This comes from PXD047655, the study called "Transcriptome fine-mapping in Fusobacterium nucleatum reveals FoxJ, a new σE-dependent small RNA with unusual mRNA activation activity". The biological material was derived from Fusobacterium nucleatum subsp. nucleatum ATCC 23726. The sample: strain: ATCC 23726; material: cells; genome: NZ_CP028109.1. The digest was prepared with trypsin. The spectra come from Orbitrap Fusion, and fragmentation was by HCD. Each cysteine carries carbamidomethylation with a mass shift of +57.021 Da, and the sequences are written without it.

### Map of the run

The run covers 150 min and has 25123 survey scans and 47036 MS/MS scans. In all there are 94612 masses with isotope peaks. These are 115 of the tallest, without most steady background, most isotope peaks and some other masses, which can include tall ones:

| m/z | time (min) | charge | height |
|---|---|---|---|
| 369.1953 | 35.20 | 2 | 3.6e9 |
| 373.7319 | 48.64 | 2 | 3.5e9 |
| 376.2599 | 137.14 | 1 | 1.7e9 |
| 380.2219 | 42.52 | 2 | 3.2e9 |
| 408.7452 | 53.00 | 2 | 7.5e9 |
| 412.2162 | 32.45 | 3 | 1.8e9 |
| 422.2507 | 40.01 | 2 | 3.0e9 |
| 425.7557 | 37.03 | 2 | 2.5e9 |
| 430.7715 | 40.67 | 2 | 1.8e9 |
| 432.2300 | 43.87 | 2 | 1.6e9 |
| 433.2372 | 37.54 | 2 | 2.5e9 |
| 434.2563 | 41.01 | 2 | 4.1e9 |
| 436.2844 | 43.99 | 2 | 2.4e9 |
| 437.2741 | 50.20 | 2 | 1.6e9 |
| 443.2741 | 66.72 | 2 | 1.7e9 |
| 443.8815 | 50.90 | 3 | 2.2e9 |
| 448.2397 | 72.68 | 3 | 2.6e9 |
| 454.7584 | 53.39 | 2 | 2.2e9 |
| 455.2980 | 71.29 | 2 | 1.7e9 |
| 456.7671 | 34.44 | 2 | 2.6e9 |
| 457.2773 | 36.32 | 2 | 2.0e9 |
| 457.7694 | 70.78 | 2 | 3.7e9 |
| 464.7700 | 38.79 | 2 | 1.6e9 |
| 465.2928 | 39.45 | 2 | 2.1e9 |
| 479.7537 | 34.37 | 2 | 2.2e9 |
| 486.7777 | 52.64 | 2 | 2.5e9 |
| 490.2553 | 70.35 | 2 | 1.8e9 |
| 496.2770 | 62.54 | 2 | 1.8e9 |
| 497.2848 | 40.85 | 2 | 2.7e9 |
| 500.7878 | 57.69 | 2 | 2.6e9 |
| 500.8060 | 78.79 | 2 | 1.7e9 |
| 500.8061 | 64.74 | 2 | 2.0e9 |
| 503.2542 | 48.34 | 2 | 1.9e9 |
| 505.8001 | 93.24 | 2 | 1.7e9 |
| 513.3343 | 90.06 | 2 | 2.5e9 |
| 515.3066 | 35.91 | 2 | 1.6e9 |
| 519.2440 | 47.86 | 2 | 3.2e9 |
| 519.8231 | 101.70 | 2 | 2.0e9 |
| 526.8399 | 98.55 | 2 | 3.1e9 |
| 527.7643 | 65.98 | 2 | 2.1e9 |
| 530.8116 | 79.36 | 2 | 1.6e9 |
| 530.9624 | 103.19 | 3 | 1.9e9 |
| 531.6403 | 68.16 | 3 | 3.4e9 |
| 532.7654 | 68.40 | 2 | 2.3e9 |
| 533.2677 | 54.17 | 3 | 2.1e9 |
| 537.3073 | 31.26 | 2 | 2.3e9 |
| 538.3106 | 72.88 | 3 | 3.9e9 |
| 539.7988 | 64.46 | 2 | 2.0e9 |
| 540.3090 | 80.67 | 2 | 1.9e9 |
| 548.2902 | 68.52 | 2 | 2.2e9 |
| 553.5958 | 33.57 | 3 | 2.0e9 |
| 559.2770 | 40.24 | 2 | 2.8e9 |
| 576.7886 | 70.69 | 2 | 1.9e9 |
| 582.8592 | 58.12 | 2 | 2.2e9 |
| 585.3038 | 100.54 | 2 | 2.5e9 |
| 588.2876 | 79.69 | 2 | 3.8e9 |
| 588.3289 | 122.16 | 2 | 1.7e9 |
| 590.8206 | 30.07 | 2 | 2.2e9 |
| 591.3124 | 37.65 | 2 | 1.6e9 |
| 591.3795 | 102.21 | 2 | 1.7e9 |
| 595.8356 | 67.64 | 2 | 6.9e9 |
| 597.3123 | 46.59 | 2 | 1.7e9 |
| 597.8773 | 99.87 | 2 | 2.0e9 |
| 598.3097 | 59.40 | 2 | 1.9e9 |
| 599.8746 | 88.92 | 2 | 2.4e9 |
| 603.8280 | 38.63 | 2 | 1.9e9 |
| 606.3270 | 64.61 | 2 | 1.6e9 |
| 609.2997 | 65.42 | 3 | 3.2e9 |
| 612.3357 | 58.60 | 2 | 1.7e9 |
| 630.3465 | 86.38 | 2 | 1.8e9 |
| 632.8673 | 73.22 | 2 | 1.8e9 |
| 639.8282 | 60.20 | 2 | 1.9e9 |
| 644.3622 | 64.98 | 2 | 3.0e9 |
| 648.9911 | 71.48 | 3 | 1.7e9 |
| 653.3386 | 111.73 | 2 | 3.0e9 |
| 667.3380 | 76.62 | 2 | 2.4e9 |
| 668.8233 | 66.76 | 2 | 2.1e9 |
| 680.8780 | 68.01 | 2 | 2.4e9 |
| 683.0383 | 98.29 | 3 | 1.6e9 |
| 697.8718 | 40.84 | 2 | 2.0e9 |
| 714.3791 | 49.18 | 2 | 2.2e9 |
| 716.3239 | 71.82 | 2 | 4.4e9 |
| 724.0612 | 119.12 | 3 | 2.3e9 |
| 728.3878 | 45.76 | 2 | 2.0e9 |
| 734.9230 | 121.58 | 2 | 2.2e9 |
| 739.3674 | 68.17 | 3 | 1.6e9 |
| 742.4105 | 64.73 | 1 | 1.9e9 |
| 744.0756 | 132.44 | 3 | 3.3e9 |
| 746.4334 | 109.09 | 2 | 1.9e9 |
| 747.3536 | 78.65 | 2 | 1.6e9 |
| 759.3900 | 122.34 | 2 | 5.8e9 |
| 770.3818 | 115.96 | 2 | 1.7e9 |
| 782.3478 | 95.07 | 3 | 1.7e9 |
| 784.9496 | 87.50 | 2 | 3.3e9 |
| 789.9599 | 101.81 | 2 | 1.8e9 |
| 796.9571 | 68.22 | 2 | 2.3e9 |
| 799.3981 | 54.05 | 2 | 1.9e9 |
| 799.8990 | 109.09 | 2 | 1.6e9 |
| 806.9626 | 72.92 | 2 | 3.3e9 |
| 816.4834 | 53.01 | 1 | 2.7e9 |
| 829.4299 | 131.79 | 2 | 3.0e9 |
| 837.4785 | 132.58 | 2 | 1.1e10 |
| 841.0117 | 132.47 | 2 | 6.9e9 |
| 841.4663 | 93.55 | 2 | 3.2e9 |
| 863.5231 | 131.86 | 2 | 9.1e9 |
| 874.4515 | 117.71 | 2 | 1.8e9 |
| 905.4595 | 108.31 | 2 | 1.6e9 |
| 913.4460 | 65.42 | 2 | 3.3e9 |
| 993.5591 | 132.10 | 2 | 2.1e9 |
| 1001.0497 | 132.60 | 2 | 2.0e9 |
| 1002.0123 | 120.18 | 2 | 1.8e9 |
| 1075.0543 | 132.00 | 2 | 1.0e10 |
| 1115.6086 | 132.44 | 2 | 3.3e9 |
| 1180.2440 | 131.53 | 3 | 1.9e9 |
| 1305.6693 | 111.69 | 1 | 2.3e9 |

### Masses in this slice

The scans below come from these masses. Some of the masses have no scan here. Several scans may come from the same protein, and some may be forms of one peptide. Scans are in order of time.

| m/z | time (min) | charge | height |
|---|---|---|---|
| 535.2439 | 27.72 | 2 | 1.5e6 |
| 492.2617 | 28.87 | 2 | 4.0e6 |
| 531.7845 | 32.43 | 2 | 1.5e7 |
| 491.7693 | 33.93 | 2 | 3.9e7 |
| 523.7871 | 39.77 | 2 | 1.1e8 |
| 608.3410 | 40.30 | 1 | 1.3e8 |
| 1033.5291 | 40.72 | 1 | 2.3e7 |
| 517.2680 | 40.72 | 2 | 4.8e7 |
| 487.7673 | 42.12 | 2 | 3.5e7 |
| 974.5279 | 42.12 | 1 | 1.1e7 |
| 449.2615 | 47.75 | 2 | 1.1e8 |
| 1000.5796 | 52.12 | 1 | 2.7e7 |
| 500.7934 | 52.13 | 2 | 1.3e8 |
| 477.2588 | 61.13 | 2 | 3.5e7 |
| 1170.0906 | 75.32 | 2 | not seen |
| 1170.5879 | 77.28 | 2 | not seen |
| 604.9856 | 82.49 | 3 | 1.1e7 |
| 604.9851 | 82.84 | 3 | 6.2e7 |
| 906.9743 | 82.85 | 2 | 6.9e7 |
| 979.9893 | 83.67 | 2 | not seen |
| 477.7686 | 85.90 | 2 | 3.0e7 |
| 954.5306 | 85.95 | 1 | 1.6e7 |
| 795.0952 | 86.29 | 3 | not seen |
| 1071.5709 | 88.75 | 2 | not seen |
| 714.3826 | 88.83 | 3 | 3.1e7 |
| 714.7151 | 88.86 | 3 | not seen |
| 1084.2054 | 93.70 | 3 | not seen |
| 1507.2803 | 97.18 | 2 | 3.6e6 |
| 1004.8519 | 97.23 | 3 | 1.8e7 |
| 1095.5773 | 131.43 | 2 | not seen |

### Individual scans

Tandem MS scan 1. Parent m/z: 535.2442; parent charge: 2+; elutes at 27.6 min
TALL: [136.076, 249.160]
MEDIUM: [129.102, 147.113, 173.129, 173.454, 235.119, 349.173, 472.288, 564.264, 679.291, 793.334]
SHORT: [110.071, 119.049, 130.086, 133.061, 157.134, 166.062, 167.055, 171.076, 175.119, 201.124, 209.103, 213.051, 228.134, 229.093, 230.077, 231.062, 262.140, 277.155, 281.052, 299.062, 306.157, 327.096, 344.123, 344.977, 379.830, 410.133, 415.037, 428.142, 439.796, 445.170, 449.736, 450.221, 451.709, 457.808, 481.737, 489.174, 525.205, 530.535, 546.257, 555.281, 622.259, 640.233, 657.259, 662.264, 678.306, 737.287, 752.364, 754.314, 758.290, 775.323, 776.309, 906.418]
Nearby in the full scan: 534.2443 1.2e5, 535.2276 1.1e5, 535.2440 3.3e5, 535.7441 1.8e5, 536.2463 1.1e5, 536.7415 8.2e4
Peak annotations:
| m/z | ion |
|---|---|
| 136.076 | immonium Y |
| 249.160 | a2 |
| 793.334 | y7 |
| 129.102 | y1-H2O |
| 564.264 | y5 |
| 679.291 | y6 |
| 147.113 | y1 |
| 349.173 | y3 |
| 450.221 | y4 |
| 906.418 | y8 |
| 262.140 | y2 |
| 130.086 | y1-NH3 |
| 776.309 | y7-NH3 |
| 277.155 | b2 |
| 230.077 | int NN[+0.9840] |
| 775.323 | y7-H2O |
| 445.170 | int NN[+0.9840]NT |
| 662.264 | y6-NH3 |
| 344.123 | int NN[+0.9840]N |
| 228.134 | int LN |
| 546.257 | y5-H2O |
Proposed sequence: YLNN[+0.9840]NTSDK (firm)
Source protein: Outer membrane autotransporter barrel domain protein (HMPREF0397_0489, D5RBA4)

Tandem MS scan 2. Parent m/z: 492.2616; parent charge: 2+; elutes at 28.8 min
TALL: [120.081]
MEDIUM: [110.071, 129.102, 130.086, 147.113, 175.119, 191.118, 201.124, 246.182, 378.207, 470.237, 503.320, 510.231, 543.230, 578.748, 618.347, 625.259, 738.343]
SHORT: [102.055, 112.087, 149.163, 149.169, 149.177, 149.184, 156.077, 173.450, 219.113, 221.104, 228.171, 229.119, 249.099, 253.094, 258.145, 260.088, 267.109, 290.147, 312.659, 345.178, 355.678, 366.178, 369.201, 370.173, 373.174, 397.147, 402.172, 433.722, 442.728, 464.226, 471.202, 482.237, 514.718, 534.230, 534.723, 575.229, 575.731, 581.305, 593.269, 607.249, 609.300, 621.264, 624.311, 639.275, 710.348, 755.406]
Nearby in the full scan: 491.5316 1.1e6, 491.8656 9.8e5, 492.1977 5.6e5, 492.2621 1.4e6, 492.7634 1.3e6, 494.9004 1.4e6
Peak annotations:
| m/z | ion |
|---|---|
| 147.113 | y1 |
| 378.207 | y7^2 |
| 130.086 | y1-NH3 |
| 110.071 | immonium H |
| 129.102 | y1-H2O |
| 618.347 | y6 |
| 246.182 | y2 |
| 503.320 | y5 |
| 201.124 | a2 |
| 738.343 | b7 |
| 625.259 | b6 |
| 755.406 | y7 |
| 366.178 | b3 |
| 710.348 | a7 |
| 433.722 | y8-H2O^2 |
| 397.147 | int HN[+0.9840]SG |
| 373.174 | int N[+0.9840]SGI |
| 260.088 | int N[+0.9840]SG |
| 229.119 | b2 |
| 369.201 | y7-H2O^2 |
| 607.249 | b6-H2O |
| 258.145 | int SGI |
| 102.055 | immonium E |
| 442.728 | y8^2 |
| 228.171 | y2-H2O |
Proposed sequence: VEHN[+0.9840]SGIVK (firm)
Source protein: Outer membrane autotransporter barrel domain protein (HMPREF0397_0489, D5RBA4)

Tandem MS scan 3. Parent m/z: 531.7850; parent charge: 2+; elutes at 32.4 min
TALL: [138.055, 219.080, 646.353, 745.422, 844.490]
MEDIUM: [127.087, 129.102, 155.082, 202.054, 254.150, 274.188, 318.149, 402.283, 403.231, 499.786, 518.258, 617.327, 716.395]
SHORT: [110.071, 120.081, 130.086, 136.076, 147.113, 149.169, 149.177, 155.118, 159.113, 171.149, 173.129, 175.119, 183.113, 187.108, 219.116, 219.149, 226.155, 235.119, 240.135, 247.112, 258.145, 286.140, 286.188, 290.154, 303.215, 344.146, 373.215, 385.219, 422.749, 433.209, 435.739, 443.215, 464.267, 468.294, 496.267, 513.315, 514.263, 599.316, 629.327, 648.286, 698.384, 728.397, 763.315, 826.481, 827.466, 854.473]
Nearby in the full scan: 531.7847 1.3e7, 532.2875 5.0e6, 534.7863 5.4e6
Peak annotations:
| m/z | ion |
|---|---|
| 844.490 | y7 |
| 219.080 | b2 |
| 745.422 | y6 |
| 646.353 | y5 |
| 402.283 | y3 |
| 318.149 | b3 |
| 155.082 | b2-CH4SO |
| 499.786 | p-CH4SO^2 |
| 129.102 | y1-H2O |
| 254.150 | b3-CH4SO |
| 219.116 | int M[+15.9949]V-CO |
| 464.267 | y8-CH4SO^2 |
| 147.113 | y1 |
| 422.749 | y7^2 |
| 303.215 | y2 |
| 130.086 | y1-NH3 |
| 496.267 | y8^2 |
| 826.481 | y7-H2O |
| 629.327 | y5-NH3 |
| 344.146 | int VDE |
| 286.188 | y2-NH3 |
| 513.315 | y4-H2O |
| 827.466 | y7-NH3 |
| 373.215 | y6^2 |
| 728.397 | y6-NH3 |
| 385.219 | int EVR |
| 247.112 | int M[+15.9949]V |
| 290.154 | a3 |
| 443.215 | int VVDE |
Proposed sequence: AM[+15.9949]VVDEVRK (firm)
Source protein: Outer membrane autotransporter barrel domain protein (HMPREF0397_0489, D5RBA4)

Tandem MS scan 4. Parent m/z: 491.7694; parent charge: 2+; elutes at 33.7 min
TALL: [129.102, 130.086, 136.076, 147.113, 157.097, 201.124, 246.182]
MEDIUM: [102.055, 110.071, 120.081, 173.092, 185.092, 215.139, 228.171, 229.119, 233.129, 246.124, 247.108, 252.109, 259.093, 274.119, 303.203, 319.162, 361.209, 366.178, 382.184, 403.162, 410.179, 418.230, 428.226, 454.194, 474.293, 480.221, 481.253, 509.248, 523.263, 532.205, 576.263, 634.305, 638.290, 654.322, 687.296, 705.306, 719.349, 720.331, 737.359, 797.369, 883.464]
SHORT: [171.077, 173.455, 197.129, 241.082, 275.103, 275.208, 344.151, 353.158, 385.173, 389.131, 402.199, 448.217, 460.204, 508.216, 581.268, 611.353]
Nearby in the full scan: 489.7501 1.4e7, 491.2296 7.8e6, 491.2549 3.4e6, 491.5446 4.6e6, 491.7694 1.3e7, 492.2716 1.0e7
Relative to scan 2, the neutral mass is about 0.98 Da lighter. The peaks in common include that scan's b2, b3, y1 and y2. Shifted by that mass: that scan's b7 to 737.359.
Peak annotations:
| m/z | ion |
|---|---|
| 147.113 | y1 |
| 129.102 | y1-H2O |
| 246.182 | y2 |
| 201.124 | a2 |
| 130.086 | y1-NH3 |
| 102.055 | immonium E |
| 229.119 | b2 |
| 737.359 | b7 |
| 110.071 | immonium H |
| 480.221 | b4 |
| 366.178 | b3 |
| 883.464 | y8 |
| 719.349 | b7-H2O |
| 720.331 | b7-NH3 |
| 228.171 | y2-H2O |
Proposed sequence: VEHNSGIVK (firm)
Source protein: Outer membrane autotransporter barrel domain protein (HMPREF0397_0489, D5RBA4)

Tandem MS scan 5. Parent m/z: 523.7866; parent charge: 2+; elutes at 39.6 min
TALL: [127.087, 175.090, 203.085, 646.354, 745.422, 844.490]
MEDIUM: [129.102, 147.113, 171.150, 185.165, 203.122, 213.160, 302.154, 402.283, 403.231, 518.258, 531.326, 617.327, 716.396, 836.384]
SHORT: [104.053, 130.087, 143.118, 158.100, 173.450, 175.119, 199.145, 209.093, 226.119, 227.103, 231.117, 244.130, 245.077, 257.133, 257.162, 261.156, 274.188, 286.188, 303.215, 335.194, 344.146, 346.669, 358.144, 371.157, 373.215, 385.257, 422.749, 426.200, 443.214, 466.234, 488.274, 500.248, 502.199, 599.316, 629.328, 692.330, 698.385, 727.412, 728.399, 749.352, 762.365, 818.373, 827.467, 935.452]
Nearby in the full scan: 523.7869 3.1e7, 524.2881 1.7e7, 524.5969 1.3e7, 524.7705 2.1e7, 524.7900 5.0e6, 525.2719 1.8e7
Relative to scan 3, the neutral mass is about 16.00 Da lighter. The peaks in common include that scan's y1, y2, y3, y5, y6, y6^2, y7 and y7^2. Shifted by that mass, divided by the ion's charge: that scan's b2 to 203.085, b3 to 302.154, y8^2 to 488.274.
Peak annotations:
| m/z | ion |
|---|---|
| 745.422 | y6 |
| 203.085 | b2 |
| 175.090 | a2 |
| 646.354 | y5 |
| 844.490 | y7 |
| 531.326 | y4 |
| 402.283 | y3 |
| 129.102 | y1-H2O |
| 171.150 | int VV-CO |
| 302.154 | b3 |
| 203.122 | int MV-CO |
| 147.113 | y1 |
| 373.215 | y6^2 |
| 199.145 | int VV |
| 422.749 | y7^2 |
| 257.162 | y4-H2O^2 |
| 344.146 | int VDE |
| 231.117 | int MV |
| 130.087 | y1-NH3 |
| 286.188 | y2-NH3 |
| 728.399 | y6-NH3 |
| 303.215 | y2 |
| 245.077 | int DE |
| 629.328 | y5-NH3 |
| 104.053 | immonium M |
| 443.214 | int VVDE |
| 500.248 | int DEVR |
| 827.467 | y7-NH3 |
| 385.257 | y3-NH3 |
| 488.274 | y8^2 |
| 727.412 | y6-H2O |
Proposed sequence: AMVVDEVRK (firm)
Source protein: Outer membrane autotransporter barrel domain protein (HMPREF0397_0489, D5RBA4)
Another precursor seems to contribute: IVSGPEMSTK (2+), giving b2 213.160, y3 335.194, y4 466.234, y6 692.330, y7 749.352, y8 836.384, y9 935.452

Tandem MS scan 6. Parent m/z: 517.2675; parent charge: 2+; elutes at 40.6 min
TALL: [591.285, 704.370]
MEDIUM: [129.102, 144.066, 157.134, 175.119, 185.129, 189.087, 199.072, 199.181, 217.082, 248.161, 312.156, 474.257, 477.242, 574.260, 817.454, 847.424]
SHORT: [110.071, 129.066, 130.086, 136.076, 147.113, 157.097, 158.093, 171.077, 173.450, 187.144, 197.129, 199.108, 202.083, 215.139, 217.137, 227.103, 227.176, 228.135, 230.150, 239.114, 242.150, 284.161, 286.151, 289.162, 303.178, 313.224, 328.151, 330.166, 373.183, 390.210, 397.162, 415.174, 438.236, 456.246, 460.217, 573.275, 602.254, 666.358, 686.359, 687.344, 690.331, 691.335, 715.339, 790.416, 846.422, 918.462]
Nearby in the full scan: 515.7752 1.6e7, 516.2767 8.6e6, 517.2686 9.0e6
Peak annotations:
| m/z | ion |
|---|---|
| 591.285 | y6 |
| 704.370 | y7 |
| 312.156 | b3-H2O |
| 217.082 | b2 |
| 189.087 | a2 |
| 477.242 | y5 |
| 199.072 | b2-H2O |
| 817.454 | y8 |
| 175.119 | y1 |
| 574.260 | y6-NH3 |
| 199.181 | int LI-CO |
| 390.210 | y4 |
| 330.166 | b3 |
| 573.275 | y6-H2O |
| 687.344 | y7-NH3 |
| 158.093 | y1-NH3 |
| 215.139 | int TL |
| 373.183 | y4-NH3 |
| 303.178 | y3 |
| 187.144 | int TL-CO |
| 228.135 | int IN |
| 286.151 | y3-NH3 |
| 227.176 | int LI |
| 686.359 | y7-H2O |
| 197.129 | int TL-H2O |
| 129.066 | int GA |
| 202.083 | int NS |
| 460.217 | y5-NH3 |
Proposed sequence: DTLINSSGAR (firm)
Source protein: Outer membrane autotransporter barrel domain protein (HMPREF0397_0489, D5RBA4)
Another precursor seems to contribute: LAGVTDPETK (2+), giving y1 147.113, b2 185.129, b3 242.150, y2 248.161, y4 474.257, y6 690.331, y8 846.422

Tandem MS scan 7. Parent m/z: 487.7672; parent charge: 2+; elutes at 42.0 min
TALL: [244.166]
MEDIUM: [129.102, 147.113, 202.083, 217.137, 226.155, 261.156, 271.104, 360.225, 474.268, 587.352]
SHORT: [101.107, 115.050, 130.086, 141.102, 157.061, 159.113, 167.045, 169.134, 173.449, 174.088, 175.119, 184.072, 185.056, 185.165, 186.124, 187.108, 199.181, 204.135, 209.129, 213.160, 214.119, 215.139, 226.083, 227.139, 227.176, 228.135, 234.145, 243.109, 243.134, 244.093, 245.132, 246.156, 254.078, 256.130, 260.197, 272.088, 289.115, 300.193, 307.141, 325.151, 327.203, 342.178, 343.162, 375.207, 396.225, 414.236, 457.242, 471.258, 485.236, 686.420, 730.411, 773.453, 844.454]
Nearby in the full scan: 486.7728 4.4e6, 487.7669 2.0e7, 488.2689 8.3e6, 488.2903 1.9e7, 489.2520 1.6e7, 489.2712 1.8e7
Peak annotations:
| m/z | ion |
|---|---|
| 587.352 | y6 |
| 261.156 | y3 |
| 129.102 | y1-H2O |
| 202.083 | b2 |
| 360.225 | y4 |
| 474.268 | y5 |
| 147.113 | y1 |
| 271.104 | b3-H2O |
| 773.453 | y8 |
| 185.056 | b2-NH3 |
| 204.135 | y2 |
| 289.115 | b3 |
| 686.420 | y7 |
| 327.203 | int VIN |
| 457.242 | y5-NH3 |
| 186.124 | y2-H2O |
| 174.088 | a2 |
| 130.086 | y1-NH3 |
| 272.088 | b3-NH3 |
| 187.108 | y2-NH3 |
| 214.119 | int VGG |
| 414.236 | int NSVI |
| 101.107 | immonium K |
| 184.072 | b2-H2O |
| 300.193 | int SVI |
Proposed sequence: SNSVINVGGK (firm)
Source protein: Outer membrane autotransporter barrel domain protein (HMPREF0397_0489, D5RBA4)

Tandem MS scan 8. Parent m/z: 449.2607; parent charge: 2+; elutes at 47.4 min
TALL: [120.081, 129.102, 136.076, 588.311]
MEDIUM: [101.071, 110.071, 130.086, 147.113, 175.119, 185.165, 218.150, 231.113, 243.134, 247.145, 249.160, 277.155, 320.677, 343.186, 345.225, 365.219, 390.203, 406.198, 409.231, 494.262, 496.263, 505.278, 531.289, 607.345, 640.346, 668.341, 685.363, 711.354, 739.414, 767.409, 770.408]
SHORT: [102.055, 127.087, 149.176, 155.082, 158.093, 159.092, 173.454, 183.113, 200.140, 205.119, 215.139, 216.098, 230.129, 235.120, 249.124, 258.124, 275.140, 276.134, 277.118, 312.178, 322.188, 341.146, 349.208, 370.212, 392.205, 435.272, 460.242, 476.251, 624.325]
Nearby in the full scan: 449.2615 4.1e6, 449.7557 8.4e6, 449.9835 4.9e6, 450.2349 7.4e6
Peak annotations:
| m/z | ion |
|---|---|
| 588.311 | y6 |
| 175.119 | y1 |
| 685.363 | y7 |
| 185.165 | a2 |
| 668.341 | y7-NH3 |
| 531.289 | y5 |
| 345.225 | y3 |
| 343.186 | y7^2 |
| 158.093 | y1-NH3 |
| 102.055 | immonium E |
Proposed sequence: VLPGGEIGR (firm)
Source protein: Outer membrane autotransporter barrel domain protein (HMPREF0397_0489, D5RBA4)
Another precursor seems to contribute: KYLEFAK (2+), giving y1 147.113, y2 218.150, y3 365.219, y4 494.262, y5 607.345, y6 770.408

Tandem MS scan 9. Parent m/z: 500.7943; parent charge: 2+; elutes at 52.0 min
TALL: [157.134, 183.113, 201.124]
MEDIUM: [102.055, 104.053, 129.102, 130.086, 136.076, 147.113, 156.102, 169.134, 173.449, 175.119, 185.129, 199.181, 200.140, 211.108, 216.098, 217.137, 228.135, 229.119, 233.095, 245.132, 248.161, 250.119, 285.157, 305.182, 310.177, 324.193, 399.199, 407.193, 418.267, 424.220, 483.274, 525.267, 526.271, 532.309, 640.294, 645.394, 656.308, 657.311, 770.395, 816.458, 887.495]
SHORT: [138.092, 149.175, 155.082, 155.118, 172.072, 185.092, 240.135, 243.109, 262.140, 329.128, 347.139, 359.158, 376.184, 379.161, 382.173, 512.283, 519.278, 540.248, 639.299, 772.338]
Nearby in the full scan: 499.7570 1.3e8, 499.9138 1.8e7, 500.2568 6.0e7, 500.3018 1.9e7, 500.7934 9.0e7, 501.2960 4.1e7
Peak annotations:
| m/z | ion |
|---|---|
| 157.134 | a2 |
| 816.458 | y8 |
| 185.129 | b2 |
| 887.495 | y9 |
| 305.182 | y3 |
| 147.113 | y1 |
| 532.309 | y5 |
| 129.102 | y1-H2O |
| 418.267 | y4 |
| 130.086 | y1-NH3 |
| 645.394 | y6 |
| 285.157 | int GNI |
| 248.161 | y2 |
| 399.199 | int GNIN |
| 243.109 | int AGN |
Proposed sequence: LAGNINIGTK (firm)
Source protein: Outer membrane autotransporter barrel domain protein (HMPREF0397_0489, D5RBA4)

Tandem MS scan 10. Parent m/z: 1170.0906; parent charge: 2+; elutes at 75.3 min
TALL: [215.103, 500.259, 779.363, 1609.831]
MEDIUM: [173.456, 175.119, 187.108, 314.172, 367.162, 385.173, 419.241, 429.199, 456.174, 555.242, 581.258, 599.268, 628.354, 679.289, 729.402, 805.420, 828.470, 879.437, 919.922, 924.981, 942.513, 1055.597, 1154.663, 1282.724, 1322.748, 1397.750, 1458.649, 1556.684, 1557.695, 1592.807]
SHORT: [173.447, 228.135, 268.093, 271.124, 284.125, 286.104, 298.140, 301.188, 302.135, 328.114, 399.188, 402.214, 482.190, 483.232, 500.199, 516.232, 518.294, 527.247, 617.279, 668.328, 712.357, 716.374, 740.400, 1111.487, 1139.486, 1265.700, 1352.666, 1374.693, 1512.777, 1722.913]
Peak annotations:
| m/z | ion |
|---|---|
| 1609.831 | y14 |
| 500.259 | y4 |
| 215.103 | b2 |
| 429.199 | b4 |
| 729.402 | y6 |
| 187.108 | a2 |
| 942.513 | y8 |
| 314.172 | b3 |
| 1055.597 | y9 |
| 555.242 | int PDDQV |
| 599.268 | b6-H2O |
| 175.119 | y1 |
| 456.174 | int PDDQ |
| 805.420 | y14^2 |
| 1282.724 | y11 |
| 628.354 | y5 |
| 1397.750 | y12 |
| 828.470 | y7 |
| 1154.663 | y10 |
| 668.328 | int PDDQVI |
| 483.232 | y4-NH3 |
| 712.357 | b7-H2O |
| 328.114 | int PDD |
| 516.232 | b5 |
| 1722.913 | y15 |
| 302.135 | int VDS |
| 1265.700 | y11-NH3 |
| 617.279 | b6 |
| 228.135 | int QV |
| 284.125 | int VDS-H2O |
| 1512.777 | y13 |
Proposed sequence: DVVDSTIPDDQVINVTKPNNR (good)
Source protein: Outer membrane autotransporter barrel domain protein (HMPREF0397_0489, D5RBA4)

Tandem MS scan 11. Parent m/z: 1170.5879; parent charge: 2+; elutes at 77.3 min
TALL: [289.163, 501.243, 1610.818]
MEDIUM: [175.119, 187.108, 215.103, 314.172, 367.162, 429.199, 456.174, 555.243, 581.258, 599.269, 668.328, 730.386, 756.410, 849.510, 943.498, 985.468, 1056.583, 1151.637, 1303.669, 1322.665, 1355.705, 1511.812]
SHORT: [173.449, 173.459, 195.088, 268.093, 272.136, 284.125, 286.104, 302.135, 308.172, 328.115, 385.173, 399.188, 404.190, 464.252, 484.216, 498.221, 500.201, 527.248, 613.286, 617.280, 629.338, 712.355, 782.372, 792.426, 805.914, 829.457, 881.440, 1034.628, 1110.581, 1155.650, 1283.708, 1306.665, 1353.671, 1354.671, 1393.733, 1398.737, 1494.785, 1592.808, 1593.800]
Relative to scan 10, this peptide measures about 0.99 Da heavier. The peaks in common include that scan's b2, b3, b4, b6 and y1. Moved by the same mass: scan 10's y4 to 501.243, y5 to 629.338, y6 to 730.386, y7 to 829.457, y8 to 943.498.
Peak annotations:
| m/z | ion |
|---|---|
| 289.163 | y2 |
| 501.243 | y4 |
| 215.103 | b2 |
| 429.199 | b4 |
| 187.108 | a2 |
| 555.243 | int PDDQV |
| 314.172 | b3 |
| 599.269 | b6-H2O |
| 943.498 | y8 |
| 1056.583 | y9 |
| 730.386 | y6 |
| 456.174 | int PDDQ |
| 175.119 | y1 |
| 668.328 | int PDDQVI |
| 404.190 | y3 |
| 1283.708 | y11 |
| 805.914 | y14^2 |
| 1593.800 | y14-NH3 |
| 272.136 | y2-NH3 |
| 712.355 | b7-H2O |
| 1398.737 | y12 |
| 629.338 | y5 |
| 284.125 | int VDS-H2O |
| 617.280 | b6 |
| 1155.650 | y10 |
| 498.221 | b5-H2O |
| 328.115 | int PDD |
| 829.457 | y7 |
| 302.135 | int VDS |
| 484.216 | y4-NH3 |
Proposed sequence: DVVDSTIPDDQVINVTKPN[+0.9840]NR (firm)
Source protein: Outer membrane autotransporter barrel domain protein (HMPREF0397_0489, D5RBA4)

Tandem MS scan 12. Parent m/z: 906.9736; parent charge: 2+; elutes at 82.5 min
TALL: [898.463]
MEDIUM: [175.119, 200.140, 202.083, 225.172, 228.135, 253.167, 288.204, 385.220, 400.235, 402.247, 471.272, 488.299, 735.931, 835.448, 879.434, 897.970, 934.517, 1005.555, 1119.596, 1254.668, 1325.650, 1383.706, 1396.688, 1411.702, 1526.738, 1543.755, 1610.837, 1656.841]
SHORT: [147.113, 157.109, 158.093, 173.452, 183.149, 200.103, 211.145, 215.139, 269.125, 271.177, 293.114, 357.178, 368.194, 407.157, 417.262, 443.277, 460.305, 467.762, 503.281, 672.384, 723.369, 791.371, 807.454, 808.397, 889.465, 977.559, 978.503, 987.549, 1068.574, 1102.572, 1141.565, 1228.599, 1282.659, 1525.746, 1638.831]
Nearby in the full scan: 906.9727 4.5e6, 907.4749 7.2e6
Peak annotations:
| m/z | ion |
|---|---|
| 898.463 | p-NH3^2 |
| 1325.650 | y11 |
| 175.119 | y1 |
| 288.204 | y2 |
| 1119.596 | b10 |
| 835.448 | b7 |
| 1543.755 | y13 |
| 402.247 | y3 |
| 1656.841 | y14 |
| 1411.702 | b12 |
| 1005.555 | b9 |
| 200.140 | int NL-CO |
| 1396.688 | y12 |
| 1526.738 | y13-NH3 |
| 488.299 | b4 |
| 228.135 | int NL |
| 253.167 | b2-NH3 |
| 897.970 | p-H2O^2 |
| 934.517 | b8 |
| 879.434 | y7 |
| 1383.706 | a12 |
| 1254.668 | a11 |
| 400.235 | b3-NH3 |
| 385.220 | y3-NH3 |
| 1610.837 | a14 |
| 471.272 | b4-NH3 |
| 157.109 | y1-H2O |
| 1525.746 | b13 |
| 271.177 | y2-NH3 |
| 460.305 | a4 |
| 987.549 | b9-H2O |
| 1228.599 | y10 |
| 672.384 | b6 |
| 978.503 | y8 |
| 357.178 | int ENL |
| 158.093 | y1-NH3 |
| 293.114 | int YE |
| 1282.659 | b11 |
| 977.559 | a9 |
| 1102.572 | b10-NH3 |
| 417.262 | b3 |
| 407.157 | int NYE |
| 807.454 | a7 |
| 503.281 | b9^2 |
| 467.762 | b8^2 |
| 808.397 | y6 |
| 791.371 | y6-NH3 |
| 1638.831 | b14 |
| 1141.565 | y9 |
Proposed sequence: RLFAPSYVANYENLR (firm)
Source protein: Outer membrane autotransporter barrel domain protein (HMPREF0397_0489, D5RBA4)

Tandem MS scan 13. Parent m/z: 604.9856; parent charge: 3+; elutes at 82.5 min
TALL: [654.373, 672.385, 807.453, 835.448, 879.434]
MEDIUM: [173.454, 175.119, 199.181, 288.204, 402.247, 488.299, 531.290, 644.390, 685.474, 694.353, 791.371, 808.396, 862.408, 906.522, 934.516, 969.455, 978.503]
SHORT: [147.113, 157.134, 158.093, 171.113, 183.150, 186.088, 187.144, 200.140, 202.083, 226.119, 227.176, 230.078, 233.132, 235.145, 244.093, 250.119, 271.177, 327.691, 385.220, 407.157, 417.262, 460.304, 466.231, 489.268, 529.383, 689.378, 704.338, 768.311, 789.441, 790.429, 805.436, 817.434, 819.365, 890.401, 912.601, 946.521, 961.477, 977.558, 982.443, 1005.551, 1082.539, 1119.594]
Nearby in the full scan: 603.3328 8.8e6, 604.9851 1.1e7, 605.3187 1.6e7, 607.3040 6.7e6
The same neutral mass as scan 12, at another charge and at about the same time. The peaks in common include that scan's b9, b10, y1, y2, y3, y6, y7 and y8.
Peak annotations:
| m/z | ion |
|---|---|
| 835.448 | b7 |
| 807.453 | a7 |
| 879.434 | y7 |
| 672.385 | b6 |
| 654.373 | b6-H2O |
| 808.396 | y6 |
| 488.299 | b4 |
| 694.353 | y5 |
| 531.290 | y4 |
| 862.408 | y7-NH3 |
| 175.119 | y1 |
| 906.522 | a8 |
| 402.247 | y3 |
| 791.371 | y6-NH3 |
| 644.390 | a6 |
| 978.503 | y8 |
| 288.204 | y2 |
| 934.516 | b8 |
| 460.304 | a4 |
| 186.088 | int AN |
| 385.220 | y3-NH3 |
| 977.558 | a9 |
| 244.093 | int EN |
| 417.262 | b3 |
| 407.157 | int NYE |
| 1005.551 | b9 |
| 817.434 | b7-H2O |
| 1119.594 | b10 |
| 961.477 | y8-NH3 |
| 466.231 | y12^3 |
| 158.093 | y1-NH3 |
| 327.691 | b6-H2O^2 |
| 271.177 | y2-NH3 |
| 171.113 | int VA |
Proposed sequence: RLFAPSYVANYENLR (firm)
Source protein: Outer membrane autotransporter barrel domain protein (HMPREF0397_0489, D5RBA4)

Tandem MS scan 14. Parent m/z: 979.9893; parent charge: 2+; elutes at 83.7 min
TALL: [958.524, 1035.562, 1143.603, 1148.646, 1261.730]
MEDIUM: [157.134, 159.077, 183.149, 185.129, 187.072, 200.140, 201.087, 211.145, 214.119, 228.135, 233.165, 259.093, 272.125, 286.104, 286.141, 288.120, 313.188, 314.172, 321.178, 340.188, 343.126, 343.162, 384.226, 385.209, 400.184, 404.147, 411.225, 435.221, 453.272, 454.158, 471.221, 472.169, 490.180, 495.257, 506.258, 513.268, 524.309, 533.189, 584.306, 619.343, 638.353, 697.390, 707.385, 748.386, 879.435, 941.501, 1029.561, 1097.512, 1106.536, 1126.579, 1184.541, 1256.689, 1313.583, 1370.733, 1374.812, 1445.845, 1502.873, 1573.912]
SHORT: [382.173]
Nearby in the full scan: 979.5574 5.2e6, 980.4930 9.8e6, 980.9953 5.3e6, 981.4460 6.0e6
Peak annotations:
| m/z | ion |
|---|---|
| 958.524 | y9 |
| 1143.603 | y11 |
| 506.258 | y5 |
| 1029.561 | y10 |
| 619.343 | y6 |
| 435.221 | y4 |
| 748.386 | y7 |
| 340.188 | int PIE |
| 1370.733 | y13 |
| 490.180 | b5 |
| 288.120 | int TGE |
| 286.104 | b3-H2O |
| 453.272 | int PIEL |
| 1256.689 | y12 |
| 411.225 | int APIE |
| 343.126 | b4-H2O |
| 472.169 | b5-H2O |
| 343.162 | int EVN |
| 321.178 | y3 |
| 524.309 | int PIELA |
| 400.184 | int GEVN |
| 1126.579 | y11-NH3 |
| 638.353 | int PIELAN |
| 941.501 | y9-NH3 |
| 286.141 | int GEV |
Proposed sequence: DSTGEVNINAPIELANSSK (firm)
Source protein: Outer membrane autotransporter barrel domain protein (HMPREF0397_0489, D5RBA4)
Another precursor seems to contribute: LAEAAGAIIIGYNVRPTTK (2+), giving b2 185.129, b3 314.172, b4 385.209, b6 513.268, b7 584.306, b8 697.390, y9 1035.562, y10 1148.646, y11 1261.730, y12 1374.812, y13 1445.845, y14 1502.873, y15 1573.912

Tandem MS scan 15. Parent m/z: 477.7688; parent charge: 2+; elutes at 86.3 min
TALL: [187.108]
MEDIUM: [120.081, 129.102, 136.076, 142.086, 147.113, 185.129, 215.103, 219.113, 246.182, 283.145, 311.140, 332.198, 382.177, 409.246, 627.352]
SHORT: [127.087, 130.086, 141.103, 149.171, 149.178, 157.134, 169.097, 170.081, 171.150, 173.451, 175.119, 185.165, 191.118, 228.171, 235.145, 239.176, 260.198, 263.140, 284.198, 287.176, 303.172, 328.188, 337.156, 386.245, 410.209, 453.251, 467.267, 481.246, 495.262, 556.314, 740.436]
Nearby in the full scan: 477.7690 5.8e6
Peak annotations:
| m/z | ion |
|---|---|
| 187.108 | a2 |
| 332.198 | int IAF |
| 136.076 | immonium Y |
| 382.177 | int AFY |
| 120.081 | immonium F |
| 246.182 | y2 |
| 147.113 | y1 |
| 627.352 | y5 |
| 215.103 | b2 |
| 219.113 | int AF |
| 409.246 | y3 |
| 185.129 | int IA |
| 283.145 | int FY-CO |
| 311.140 | int FY |
| 129.102 | y1-H2O |
| 556.314 | y4 |
| 740.436 | y6 |
| 235.145 | int YV-CO |
| 191.118 | int AF-CO |
| 130.086 | y1-NH3 |
| 157.134 | int IA-CO |
| 481.246 | int AFYV |
| 495.262 | int IAFY |
| 263.140 | int YV |
| 228.171 | y2-H2O |
| 410.209 | int FYV |
| 328.188 | b3 |
| 284.198 | int VIA |
Proposed sequence: DVIAFYVK (firm)
Source protein: Outer membrane autotransporter barrel domain protein (HMPREF0397_0489, D5RBA4)

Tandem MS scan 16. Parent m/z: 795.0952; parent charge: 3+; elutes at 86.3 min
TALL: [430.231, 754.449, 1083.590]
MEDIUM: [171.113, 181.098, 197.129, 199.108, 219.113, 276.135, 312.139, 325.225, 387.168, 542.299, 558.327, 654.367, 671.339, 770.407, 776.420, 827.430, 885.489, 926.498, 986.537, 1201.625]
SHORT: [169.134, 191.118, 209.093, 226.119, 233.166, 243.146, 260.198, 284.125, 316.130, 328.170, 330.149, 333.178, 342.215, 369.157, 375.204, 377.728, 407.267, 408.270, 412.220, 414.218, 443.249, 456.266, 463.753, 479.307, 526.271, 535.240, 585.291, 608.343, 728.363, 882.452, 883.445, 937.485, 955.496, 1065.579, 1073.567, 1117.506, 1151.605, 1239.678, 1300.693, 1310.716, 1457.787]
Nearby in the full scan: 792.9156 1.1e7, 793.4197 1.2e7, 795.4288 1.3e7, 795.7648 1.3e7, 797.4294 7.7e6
Peak annotations:
| m/z | ion |
|---|---|
| 1083.590 | y10 |
| 754.449 | y7 |
| 430.231 | y4 |
| 926.498 | b9 |
| 325.225 | int PVK |
| 827.430 | b8 |
| 1201.625 | b12 |
| 558.327 | y5 |
| 885.489 | y8 |
| 542.299 | y10^2 |
| 654.367 | int PTMPVK |
| 199.108 | int PT |
| 986.537 | y9 |
| 181.098 | int PT-H2O |
| 770.407 | b7 |
| 171.113 | int AV |
| 671.339 | b6 |
| 312.139 | int PTM-H2O |
| 276.135 | int FAG |
| 219.113 | int FA |
| 197.129 | int VP |
| 377.728 | y7^2 |
| 526.271 | int PTMPV |
| 342.215 | b3 |
| 1239.678 | y12 |
| 243.146 | b2 |
| 1073.567 | b10 |
| 463.753 | b9^2 |
| 1300.693 | b13 |
| 412.220 | y4-H2O |
| 1065.579 | y10-H2O |
| 443.249 | y8^2 |
| 226.119 | b2-NH3 |
| 330.149 | int PTM |
| 608.343 | int PVKPGE |
| 284.125 | int PGE |
| 414.218 | b8^2 |
| 456.266 | int MPVK |
| 169.134 | int VP-CO |
| 375.204 | int GVFA |
| 328.170 | int MPV |
| 1310.716 | y13 |
| 333.178 | y3 |
| 1457.787 | y14 |
| 191.118 | int FA-CO |
Proposed sequence: NKVEEAVGVFAGVPTMPVKPGEK (firm)
Source protein: Outer membrane autotransporter barrel domain protein (HMPREF0397_0489, D5RBA4)

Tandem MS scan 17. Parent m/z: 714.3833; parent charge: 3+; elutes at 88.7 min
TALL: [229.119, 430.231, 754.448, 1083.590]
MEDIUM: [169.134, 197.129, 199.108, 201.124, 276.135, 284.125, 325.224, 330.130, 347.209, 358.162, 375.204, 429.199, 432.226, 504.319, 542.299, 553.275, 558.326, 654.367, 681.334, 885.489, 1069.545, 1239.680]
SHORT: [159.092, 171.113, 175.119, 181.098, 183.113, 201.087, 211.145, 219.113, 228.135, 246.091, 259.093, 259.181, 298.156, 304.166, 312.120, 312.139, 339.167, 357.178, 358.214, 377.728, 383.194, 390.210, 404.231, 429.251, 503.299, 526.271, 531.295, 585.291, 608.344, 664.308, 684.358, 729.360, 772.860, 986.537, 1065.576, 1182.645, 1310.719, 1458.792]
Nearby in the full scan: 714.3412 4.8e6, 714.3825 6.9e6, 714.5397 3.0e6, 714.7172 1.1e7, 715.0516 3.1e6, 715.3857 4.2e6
Against scan 16, this peptide measures about 242.14 Da lighter. The peaks in common include scan 16's y7, y7^2, y8, y9, y10, y10^2, y12 and y13. Moved by the same mass: that scan's b6 to 429.199 (b4 here), b8 to 585.291 (b6 here), b9 to 684.358 (b7 here).
Peak annotations:
| m/z | ion |
|---|---|
| 1083.590 | y10 |
| 430.231 | y4 |
| 229.119 | b2 |
| 754.448 | y7 |
| 201.124 | a2 |
| 325.224 | int PVK |
| 358.162 | b3 |
| 429.199 | b4 |
| 654.367 | int PTMPVK |
| 558.326 | y5 |
| 276.135 | int FAG |
| 542.299 | y10^2 |
| 197.129 | int VP |
| 330.130 | int EEA |
| 885.489 | y8 |
| 1239.680 | y12 |
| 375.204 | int GVFA |
| 199.108 | int PT |
| 169.134 | int VP-CO |
| 284.125 | int PGE |
| 171.113 | int AV |
| 219.113 | int FA |
| 304.166 | int GVF |
| 526.271 | int PTMPV |
| 986.537 | y9 |
| 181.098 | int PT-H2O |
| 259.093 | int EE |
| 228.135 | int AVG |
| 357.178 | int EAVG |
| 201.087 | int EA |
| 1065.576 | y10-H2O |
| 585.291 | b6 |
| 312.120 | int EEA-H2O |
| 1310.719 | y13 |
| 684.358 | b7 |
| 377.728 | y7^2 |
| 608.344 | int PVKPGE |
Proposed sequence: VEEAVGVFAGVPTMPVKPGEK (firm)
Source protein: Outer membrane autotransporter barrel domain protein (HMPREF0397_0489, D5RBA4)

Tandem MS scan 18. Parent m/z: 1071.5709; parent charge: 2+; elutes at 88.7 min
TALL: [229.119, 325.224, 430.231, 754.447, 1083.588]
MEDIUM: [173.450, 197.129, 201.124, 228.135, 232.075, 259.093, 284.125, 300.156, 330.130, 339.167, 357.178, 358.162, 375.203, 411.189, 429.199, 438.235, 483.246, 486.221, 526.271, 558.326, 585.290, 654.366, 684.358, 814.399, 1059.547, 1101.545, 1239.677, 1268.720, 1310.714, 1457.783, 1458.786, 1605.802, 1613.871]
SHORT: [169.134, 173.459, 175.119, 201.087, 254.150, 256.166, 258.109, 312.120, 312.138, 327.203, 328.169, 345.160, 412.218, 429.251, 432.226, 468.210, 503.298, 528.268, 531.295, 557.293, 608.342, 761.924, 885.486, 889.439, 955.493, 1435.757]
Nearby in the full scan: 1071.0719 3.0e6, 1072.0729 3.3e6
Peak annotations:
| m/z | ion |
|---|---|
| 1083.588 | y10 |
| 430.231 | y4 |
| 754.447 | y7 |
| 325.224 | int PVK |
| 229.119 | b2 |
| 429.199 | b4 |
| 358.162 | b3 |
| 558.326 | y5 |
| 1458.786 | y14+i |
| 585.290 | b6 |
| 1457.783 | y14 |
| 1239.677 | y12 |
| 654.366 | int PTMPVK |
| 330.130 | int EEA |
| 1310.714 | y13 |
| 201.124 | a2 |
| 1613.871 | y16 |
| 526.271 | int PTMPV |
| 197.129 | int VP |
| 357.178 | int EAVG |
| 375.203 | int GVFA |
| 300.156 | int EAV |
| 684.358 | b7 |
| 411.189 | b4-H2O |
| 284.125 | int PGE |
| 259.093 | int EE |
| 228.135 | int AVG |
| 312.120 | int EEA-H2O |
| 201.087 | int EA |
| 327.203 | int AVGV |
| 254.150 | int GVP |
| 256.166 | int VGV |
| 608.342 | int PVKPGE |
| 557.293 | a6 |
| 528.268 | b5 |
| 885.486 | y8 |
| 169.134 | int VP-CO |
| 328.169 | int MPV |
| 412.218 | y4-H2O |
Proposed sequence: VEEAVGVFAGVPTMPVKPGEK picked at isotope +1 (firm)
Source protein: Outer membrane autotransporter barrel domain protein (HMPREF0397_0489, D5RBA4)

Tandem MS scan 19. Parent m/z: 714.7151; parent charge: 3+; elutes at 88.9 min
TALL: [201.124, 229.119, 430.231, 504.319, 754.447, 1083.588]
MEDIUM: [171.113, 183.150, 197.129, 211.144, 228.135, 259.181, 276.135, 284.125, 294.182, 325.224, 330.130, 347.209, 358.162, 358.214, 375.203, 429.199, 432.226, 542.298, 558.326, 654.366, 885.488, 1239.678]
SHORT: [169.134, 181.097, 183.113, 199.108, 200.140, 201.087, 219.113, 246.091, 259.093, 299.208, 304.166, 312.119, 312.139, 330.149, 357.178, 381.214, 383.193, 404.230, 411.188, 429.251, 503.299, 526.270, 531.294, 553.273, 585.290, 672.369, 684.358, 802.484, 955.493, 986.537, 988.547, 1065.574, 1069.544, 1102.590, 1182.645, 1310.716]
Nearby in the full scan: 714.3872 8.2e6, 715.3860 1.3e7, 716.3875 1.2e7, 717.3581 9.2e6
Peak annotations:
| m/z | ion |
|---|---|
| 1083.588 | y10 |
| 229.119 | b2 |
| 201.124 | a2 |
| 430.231 | y4 |
| 754.447 | y7 |
| 325.224 | int PVK |
| 358.162 | b3 |
| 654.366 | int PTMPVK |
| 558.326 | y5 |
| 429.199 | b4 |
| 276.135 | int FAG |
| 542.298 | y10^2 |
| 330.130 | int EEA |
| 885.488 | y8 |
| 197.129 | int VP |
| 375.203 | int GVFA |
| 284.125 | int PGE |
| 1239.678 | y12 |
| 228.135 | int AVG |
| 171.113 | int AV |
| 304.166 | int GVF |
| 219.113 | int FA |
| 526.270 | int PTMPV |
| 181.097 | int PT-H2O |
| 201.087 | int EA |
| 312.139 | int PTM-H2O |
| 199.108 | int PT |
| 357.178 | int EAVG |
| 169.134 | int VP-CO |
| 986.537 | y9 |
| 312.119 | int EEA-H2O |
| 259.093 | int EE |
| 1065.574 | y10-H2O |
| 1310.716 | y13 |
| 585.290 | b6 |
| 684.358 | b7 |
| 330.149 | int PTM |
| 411.188 | b4-H2O |
Proposed sequence: VEEAVGVFAGVPTMPVKPGEK picked at isotope +1 (firm)
Source protein: Outer membrane autotransporter barrel domain protein (HMPREF0397_0489, D5RBA4)

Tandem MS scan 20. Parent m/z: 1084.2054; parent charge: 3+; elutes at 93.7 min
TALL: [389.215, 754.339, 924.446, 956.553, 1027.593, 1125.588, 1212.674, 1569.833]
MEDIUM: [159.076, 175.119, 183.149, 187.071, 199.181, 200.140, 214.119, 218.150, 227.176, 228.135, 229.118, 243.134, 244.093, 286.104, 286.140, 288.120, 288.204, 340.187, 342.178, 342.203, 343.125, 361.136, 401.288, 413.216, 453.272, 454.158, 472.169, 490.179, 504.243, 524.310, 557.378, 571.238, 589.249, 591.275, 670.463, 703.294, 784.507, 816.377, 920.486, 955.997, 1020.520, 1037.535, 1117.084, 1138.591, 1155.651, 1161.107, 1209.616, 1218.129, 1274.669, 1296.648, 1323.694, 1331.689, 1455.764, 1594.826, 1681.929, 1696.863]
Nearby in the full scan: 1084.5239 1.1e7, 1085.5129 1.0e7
Peak annotations:
| m/z | ion |
|---|---|
| 1125.588 | y22^2 |
| 389.215 | y4 |
| 754.339 | y7 |
| 924.446 | y9 |
| 1218.129 | y24^2 |
| 591.275 | y6 |
| 490.179 | b5 |
| 288.120 | int TGE |
| 340.187 | int PIE |
| 1161.107 | y23^2 |
| 228.135 | int NI |
| 286.104 | b3-H2O |
| 1594.826 | y16-H2O |
| 472.169 | b5-H2O |
| 343.125 | b4-H2O |
| 1296.648 | y13 |
| 1331.689 | y26^2 |
| 504.243 | y5 |
| 187.071 | int GE |
| 243.134 | int IE |
| 589.249 | b6 |
| 286.140 | int GEV |
| 1020.520 | y20^2 |
| 1117.084 | y22-NH3^2 |
| 214.119 | int VN |
| 816.377 | b8 |
| 200.140 | y2-H2O |
| 1209.616 | y24-NH3^2 |
| 413.216 | int NINA |
| 571.238 | b6-H2O |
| 218.150 | y2 |
| 229.118 | int EV |
| 159.076 | int TG |
| 1037.535 | y10 |
| 453.272 | int PIEL |
| 524.310 | int PIELA |
| 1274.669 | y25^2 |
| 342.178 | int NIN |
| 955.997 | y19^2 |
| 703.294 | b7 |
| 361.136 | b4 |
Proposed sequence: DSTGEVNINAPIELANSSK[+14.0157]GTTIGIYSDGNAK (fair)
Source protein: Outer membrane autotransporter barrel domain protein (HMPREF0397_0489, D5RBA4), if the peptide is right

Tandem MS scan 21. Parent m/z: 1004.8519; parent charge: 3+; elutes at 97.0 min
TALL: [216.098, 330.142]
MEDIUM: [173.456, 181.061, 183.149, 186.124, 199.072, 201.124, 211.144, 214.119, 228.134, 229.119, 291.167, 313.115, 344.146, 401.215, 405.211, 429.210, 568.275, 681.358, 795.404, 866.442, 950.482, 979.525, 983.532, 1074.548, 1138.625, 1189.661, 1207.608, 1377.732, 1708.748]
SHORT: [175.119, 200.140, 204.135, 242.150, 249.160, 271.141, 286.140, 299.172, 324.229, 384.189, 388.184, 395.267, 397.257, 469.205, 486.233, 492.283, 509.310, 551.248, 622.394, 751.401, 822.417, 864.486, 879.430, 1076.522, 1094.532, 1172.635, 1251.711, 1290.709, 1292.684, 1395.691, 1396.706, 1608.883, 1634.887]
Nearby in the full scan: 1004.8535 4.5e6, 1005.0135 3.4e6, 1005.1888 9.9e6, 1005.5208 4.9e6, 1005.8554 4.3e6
Peak annotations:
| m/z | ion |
|---|---|
| 216.098 | b2 |
| 330.142 | b3 |
| 866.442 | y8 |
| 1189.661 | y11 |
| 568.275 | y5 |
| 186.124 | y2-H2O |
| 405.211 | y4 |
| 795.404 | y7 |
| 979.525 | y9 |
| 291.167 | y3 |
| 211.144 | int PL |
| 313.115 | b3-NH3 |
| 214.119 | int NV |
| 429.210 | b4 |
| 1377.732 | y13 |
| 199.072 | b2-NH3 |
| 401.215 | a4 |
| 681.358 | y6 |
| 201.124 | int SI |
| 183.149 | int PL-CO |
| 228.134 | int NI |
| 229.119 | int ID |
| 509.310 | int PLIAN |
| 299.172 | int LQG |
| 1292.684 | y25^2 |
| 1634.887 | y16 |
| 1172.635 | y11-NH3 |
| 200.140 | int NI-CO |
| 286.140 | int GID |
| 324.229 | int PLI |
| 1290.709 | y12 |
| 622.394 | int PLIANI |
| 271.141 | int NVG |
| 204.135 | y2 |
| 242.150 | int LQ |
| 1396.706 | b27-NH3^2 |
| 395.267 | int PLIA |
| 551.248 | y5-NH3 |
| 388.184 | y4-NH3 |
| 486.233 | b5 |
| 469.205 | b5-NH3 |
Proposed sequence: SQNVGIDLQGTHQGSISTPLIANIYNSGK (firm)
Source protein: Outer membrane autotransporter barrel domain protein (HMPREF0397_0489, D5RBA4)

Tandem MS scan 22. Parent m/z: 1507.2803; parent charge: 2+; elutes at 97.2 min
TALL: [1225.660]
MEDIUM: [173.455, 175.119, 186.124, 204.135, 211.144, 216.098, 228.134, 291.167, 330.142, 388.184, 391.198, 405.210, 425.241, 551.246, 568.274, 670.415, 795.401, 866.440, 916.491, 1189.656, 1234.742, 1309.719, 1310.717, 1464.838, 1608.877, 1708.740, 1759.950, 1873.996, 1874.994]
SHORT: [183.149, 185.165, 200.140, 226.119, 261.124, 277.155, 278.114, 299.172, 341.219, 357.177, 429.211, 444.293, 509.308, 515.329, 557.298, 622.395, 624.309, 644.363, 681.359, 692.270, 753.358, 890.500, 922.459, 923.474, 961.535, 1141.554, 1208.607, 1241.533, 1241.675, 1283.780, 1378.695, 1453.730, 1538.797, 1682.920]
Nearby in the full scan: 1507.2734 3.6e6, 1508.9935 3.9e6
Peak annotations:
| m/z | ion |
|---|---|
| 568.274 | y5 |
| 866.440 | y8 |
| 405.210 | y4 |
| 216.098 | b2 |
| 1189.656 | y11 |
| 291.167 | y3 |
| 795.401 | y7 |
| 388.184 | y4-NH3 |
| 330.142 | b3 |
| 551.246 | y5-NH3 |
| 391.198 | int NIY |
| 186.124 | y2-H2O |
| 204.135 | y2 |
| 753.358 | b15-NH3^2 |
| 509.308 | int PLIAN |
| 681.359 | y6 |
| 299.172 | int LQG |
| 357.177 | int DLQ |
| 429.211 | b4 |
| 622.395 | int PLIANI |
Proposed sequence: SQNVGIDLQGTHQGSISTPLIANIYNSGK picked at isotope +1 (good)
Source protein: Outer membrane autotransporter barrel domain protein (HMPREF0397_0489, D5RBA4)

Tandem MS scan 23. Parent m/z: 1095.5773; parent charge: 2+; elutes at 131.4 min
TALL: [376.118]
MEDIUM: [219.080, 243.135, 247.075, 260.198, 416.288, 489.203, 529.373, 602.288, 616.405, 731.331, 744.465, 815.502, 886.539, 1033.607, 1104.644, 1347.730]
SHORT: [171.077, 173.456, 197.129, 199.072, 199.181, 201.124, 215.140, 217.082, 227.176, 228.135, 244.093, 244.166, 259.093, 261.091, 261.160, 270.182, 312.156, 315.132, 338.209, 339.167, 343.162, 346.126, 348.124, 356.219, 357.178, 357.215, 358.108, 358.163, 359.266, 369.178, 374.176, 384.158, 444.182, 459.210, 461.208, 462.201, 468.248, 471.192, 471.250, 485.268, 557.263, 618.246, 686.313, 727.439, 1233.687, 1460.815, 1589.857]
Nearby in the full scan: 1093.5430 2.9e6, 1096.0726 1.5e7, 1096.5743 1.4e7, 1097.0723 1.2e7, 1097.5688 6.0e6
Peak annotations:
| m/z | ion |
|---|---|
| 260.198 | y2 |
Proposed sequence: GINEGIINIIGDESVGFAMIK (speculative)
Source protein: Outer membrane autotransporter barrel domain protein (HMPREF0397_0489, D5RBA4), if the peptide is right
Another precursor seems to contribute: DMELIELNEAFAAQSLGVIK (2+), giving b2 247.075, y3 359.266, b3 376.118, y4 416.288, b4 489.203, y5 529.373, b5 602.288, y6 616.405, b6 731.331, y7 744.465, y8 815.502, y9 886.539, y10 1033.607, y11 1104.644, y12 1233.687, y13 1347.730, y14 1460.815, y15 1589.857

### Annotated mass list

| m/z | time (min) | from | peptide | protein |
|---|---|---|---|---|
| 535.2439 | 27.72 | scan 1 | YLNN[+0.9840]NTSDK | Outer membrane autotransporter barrel domain protein (D5RBA4) |
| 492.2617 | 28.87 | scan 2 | VEHN[+0.9840]SGIVK | Outer membrane autotransporter barrel domain protein (D5RBA4) |
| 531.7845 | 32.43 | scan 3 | AM[+15.9949]VVDEVRK | Outer membrane autotransporter barrel domain protein (D5RBA4) |
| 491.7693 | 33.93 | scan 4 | VEHNSGIVK | Outer membrane autotransporter barrel domain protein (D5RBA4) |
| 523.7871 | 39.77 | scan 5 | AMVVDEVRK | Outer membrane autotransporter barrel domain protein (D5RBA4) |
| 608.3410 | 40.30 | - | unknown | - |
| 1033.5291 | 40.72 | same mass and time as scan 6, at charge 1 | DTLINSSGAR | Outer membrane autotransporter barrel domain protein (D5RBA4) |
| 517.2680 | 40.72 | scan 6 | DTLINSSGAR | Outer membrane autotransporter barrel domain protein (D5RBA4) |
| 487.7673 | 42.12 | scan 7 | SNSVINVGGK | Outer membrane autotransporter barrel domain protein (D5RBA4) |
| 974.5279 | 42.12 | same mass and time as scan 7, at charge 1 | SNSVINVGGK | Outer membrane autotransporter barrel domain protein (D5RBA4) |
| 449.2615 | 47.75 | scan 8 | VLPGGEIGR | Outer membrane autotransporter barrel domain protein (D5RBA4) |
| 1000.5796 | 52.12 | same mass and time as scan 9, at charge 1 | LAGNINIGTK | Outer membrane autotransporter barrel domain protein (D5RBA4) |
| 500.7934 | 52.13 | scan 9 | LAGNINIGTK | Outer membrane autotransporter barrel domain protein (D5RBA4) |
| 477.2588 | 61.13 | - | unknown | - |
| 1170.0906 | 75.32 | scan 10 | DVVDSTIPDDQVINVTKPNNR | Outer membrane autotransporter barrel domain protein (D5RBA4) |
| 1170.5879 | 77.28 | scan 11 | DVVDSTIPDDQVINVTKPN[+0.9840]NR | Outer membrane autotransporter barrel domain protein (D5RBA4) |
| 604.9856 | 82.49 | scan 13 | RLFAPSYVANYENLR | Outer membrane autotransporter barrel domain protein (D5RBA4) |
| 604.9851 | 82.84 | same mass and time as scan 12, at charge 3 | RLFAPSYVANYENLR | Outer membrane autotransporter barrel domain protein (D5RBA4) |
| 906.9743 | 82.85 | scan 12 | RLFAPSYVANYENLR | Outer membrane autotransporter barrel domain protein (D5RBA4) |
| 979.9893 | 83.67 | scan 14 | DSTGEVNINAPIELANSSK | Outer membrane autotransporter barrel domain protein (D5RBA4) |
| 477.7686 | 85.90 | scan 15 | DVIAFYVK | Outer membrane autotransporter barrel domain protein (D5RBA4) |
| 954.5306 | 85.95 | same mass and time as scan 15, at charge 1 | DVIAFYVK | Outer membrane autotransporter barrel domain protein (D5RBA4) |
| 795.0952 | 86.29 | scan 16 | NKVEEAVGVFAGVPTMPVKPGEK | Outer membrane autotransporter barrel domain protein (D5RBA4) |
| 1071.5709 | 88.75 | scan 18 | VEEAVGVFAGVPTMPVKPGEK picked at isotope +1 | Outer membrane autotransporter barrel domain protein (D5RBA4) |
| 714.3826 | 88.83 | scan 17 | VEEAVGVFAGVPTMPVKPGEK | Outer membrane autotransporter barrel domain protein (D5RBA4) |
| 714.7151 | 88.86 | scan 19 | VEEAVGVFAGVPTMPVKPGEK picked at isotope +1 | Outer membrane autotransporter barrel domain protein (D5RBA4) |
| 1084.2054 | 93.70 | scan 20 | DSTGEVNINAPIELANSSK[+14.0157]GTTIGIYSDGNAK (uncertain) | Outer membrane autotransporter barrel domain protein (D5RBA4), if the peptide is right |
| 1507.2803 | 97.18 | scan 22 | SQNVGIDLQGTHQGSISTPLIANIYNSGK picked at isotope +1 | Outer membrane autotransporter barrel domain protein (D5RBA4) |
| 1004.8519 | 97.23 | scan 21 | SQNVGIDLQGTHQGSISTPLIANIYNSGK | Outer membrane autotransporter barrel domain protein (D5RBA4) |
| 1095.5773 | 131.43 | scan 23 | GINEGIINIIGDESVGFAMIK (only a guess) | Outer membrane autotransporter barrel domain protein (D5RBA4), if the peptide is right |

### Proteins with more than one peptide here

- Scans 1, 2, 3, 4, 5, 6, 7, 8, 9, 10, 11, 12, 13, 14, 15, 16, 17, 18, 19, 21 and 22: 14 peptides of Outer membrane autotransporter barrel domain protein (HMPREF0397_0489, D5RBA4). These scans cover residues 399-428, 444-472, 590-604, 614-622, 661-670, 692-724, 793-802, 951-959, 963-989 and 1068-1076 of its 3786 residues. Scans 20 and 23 may belong here too.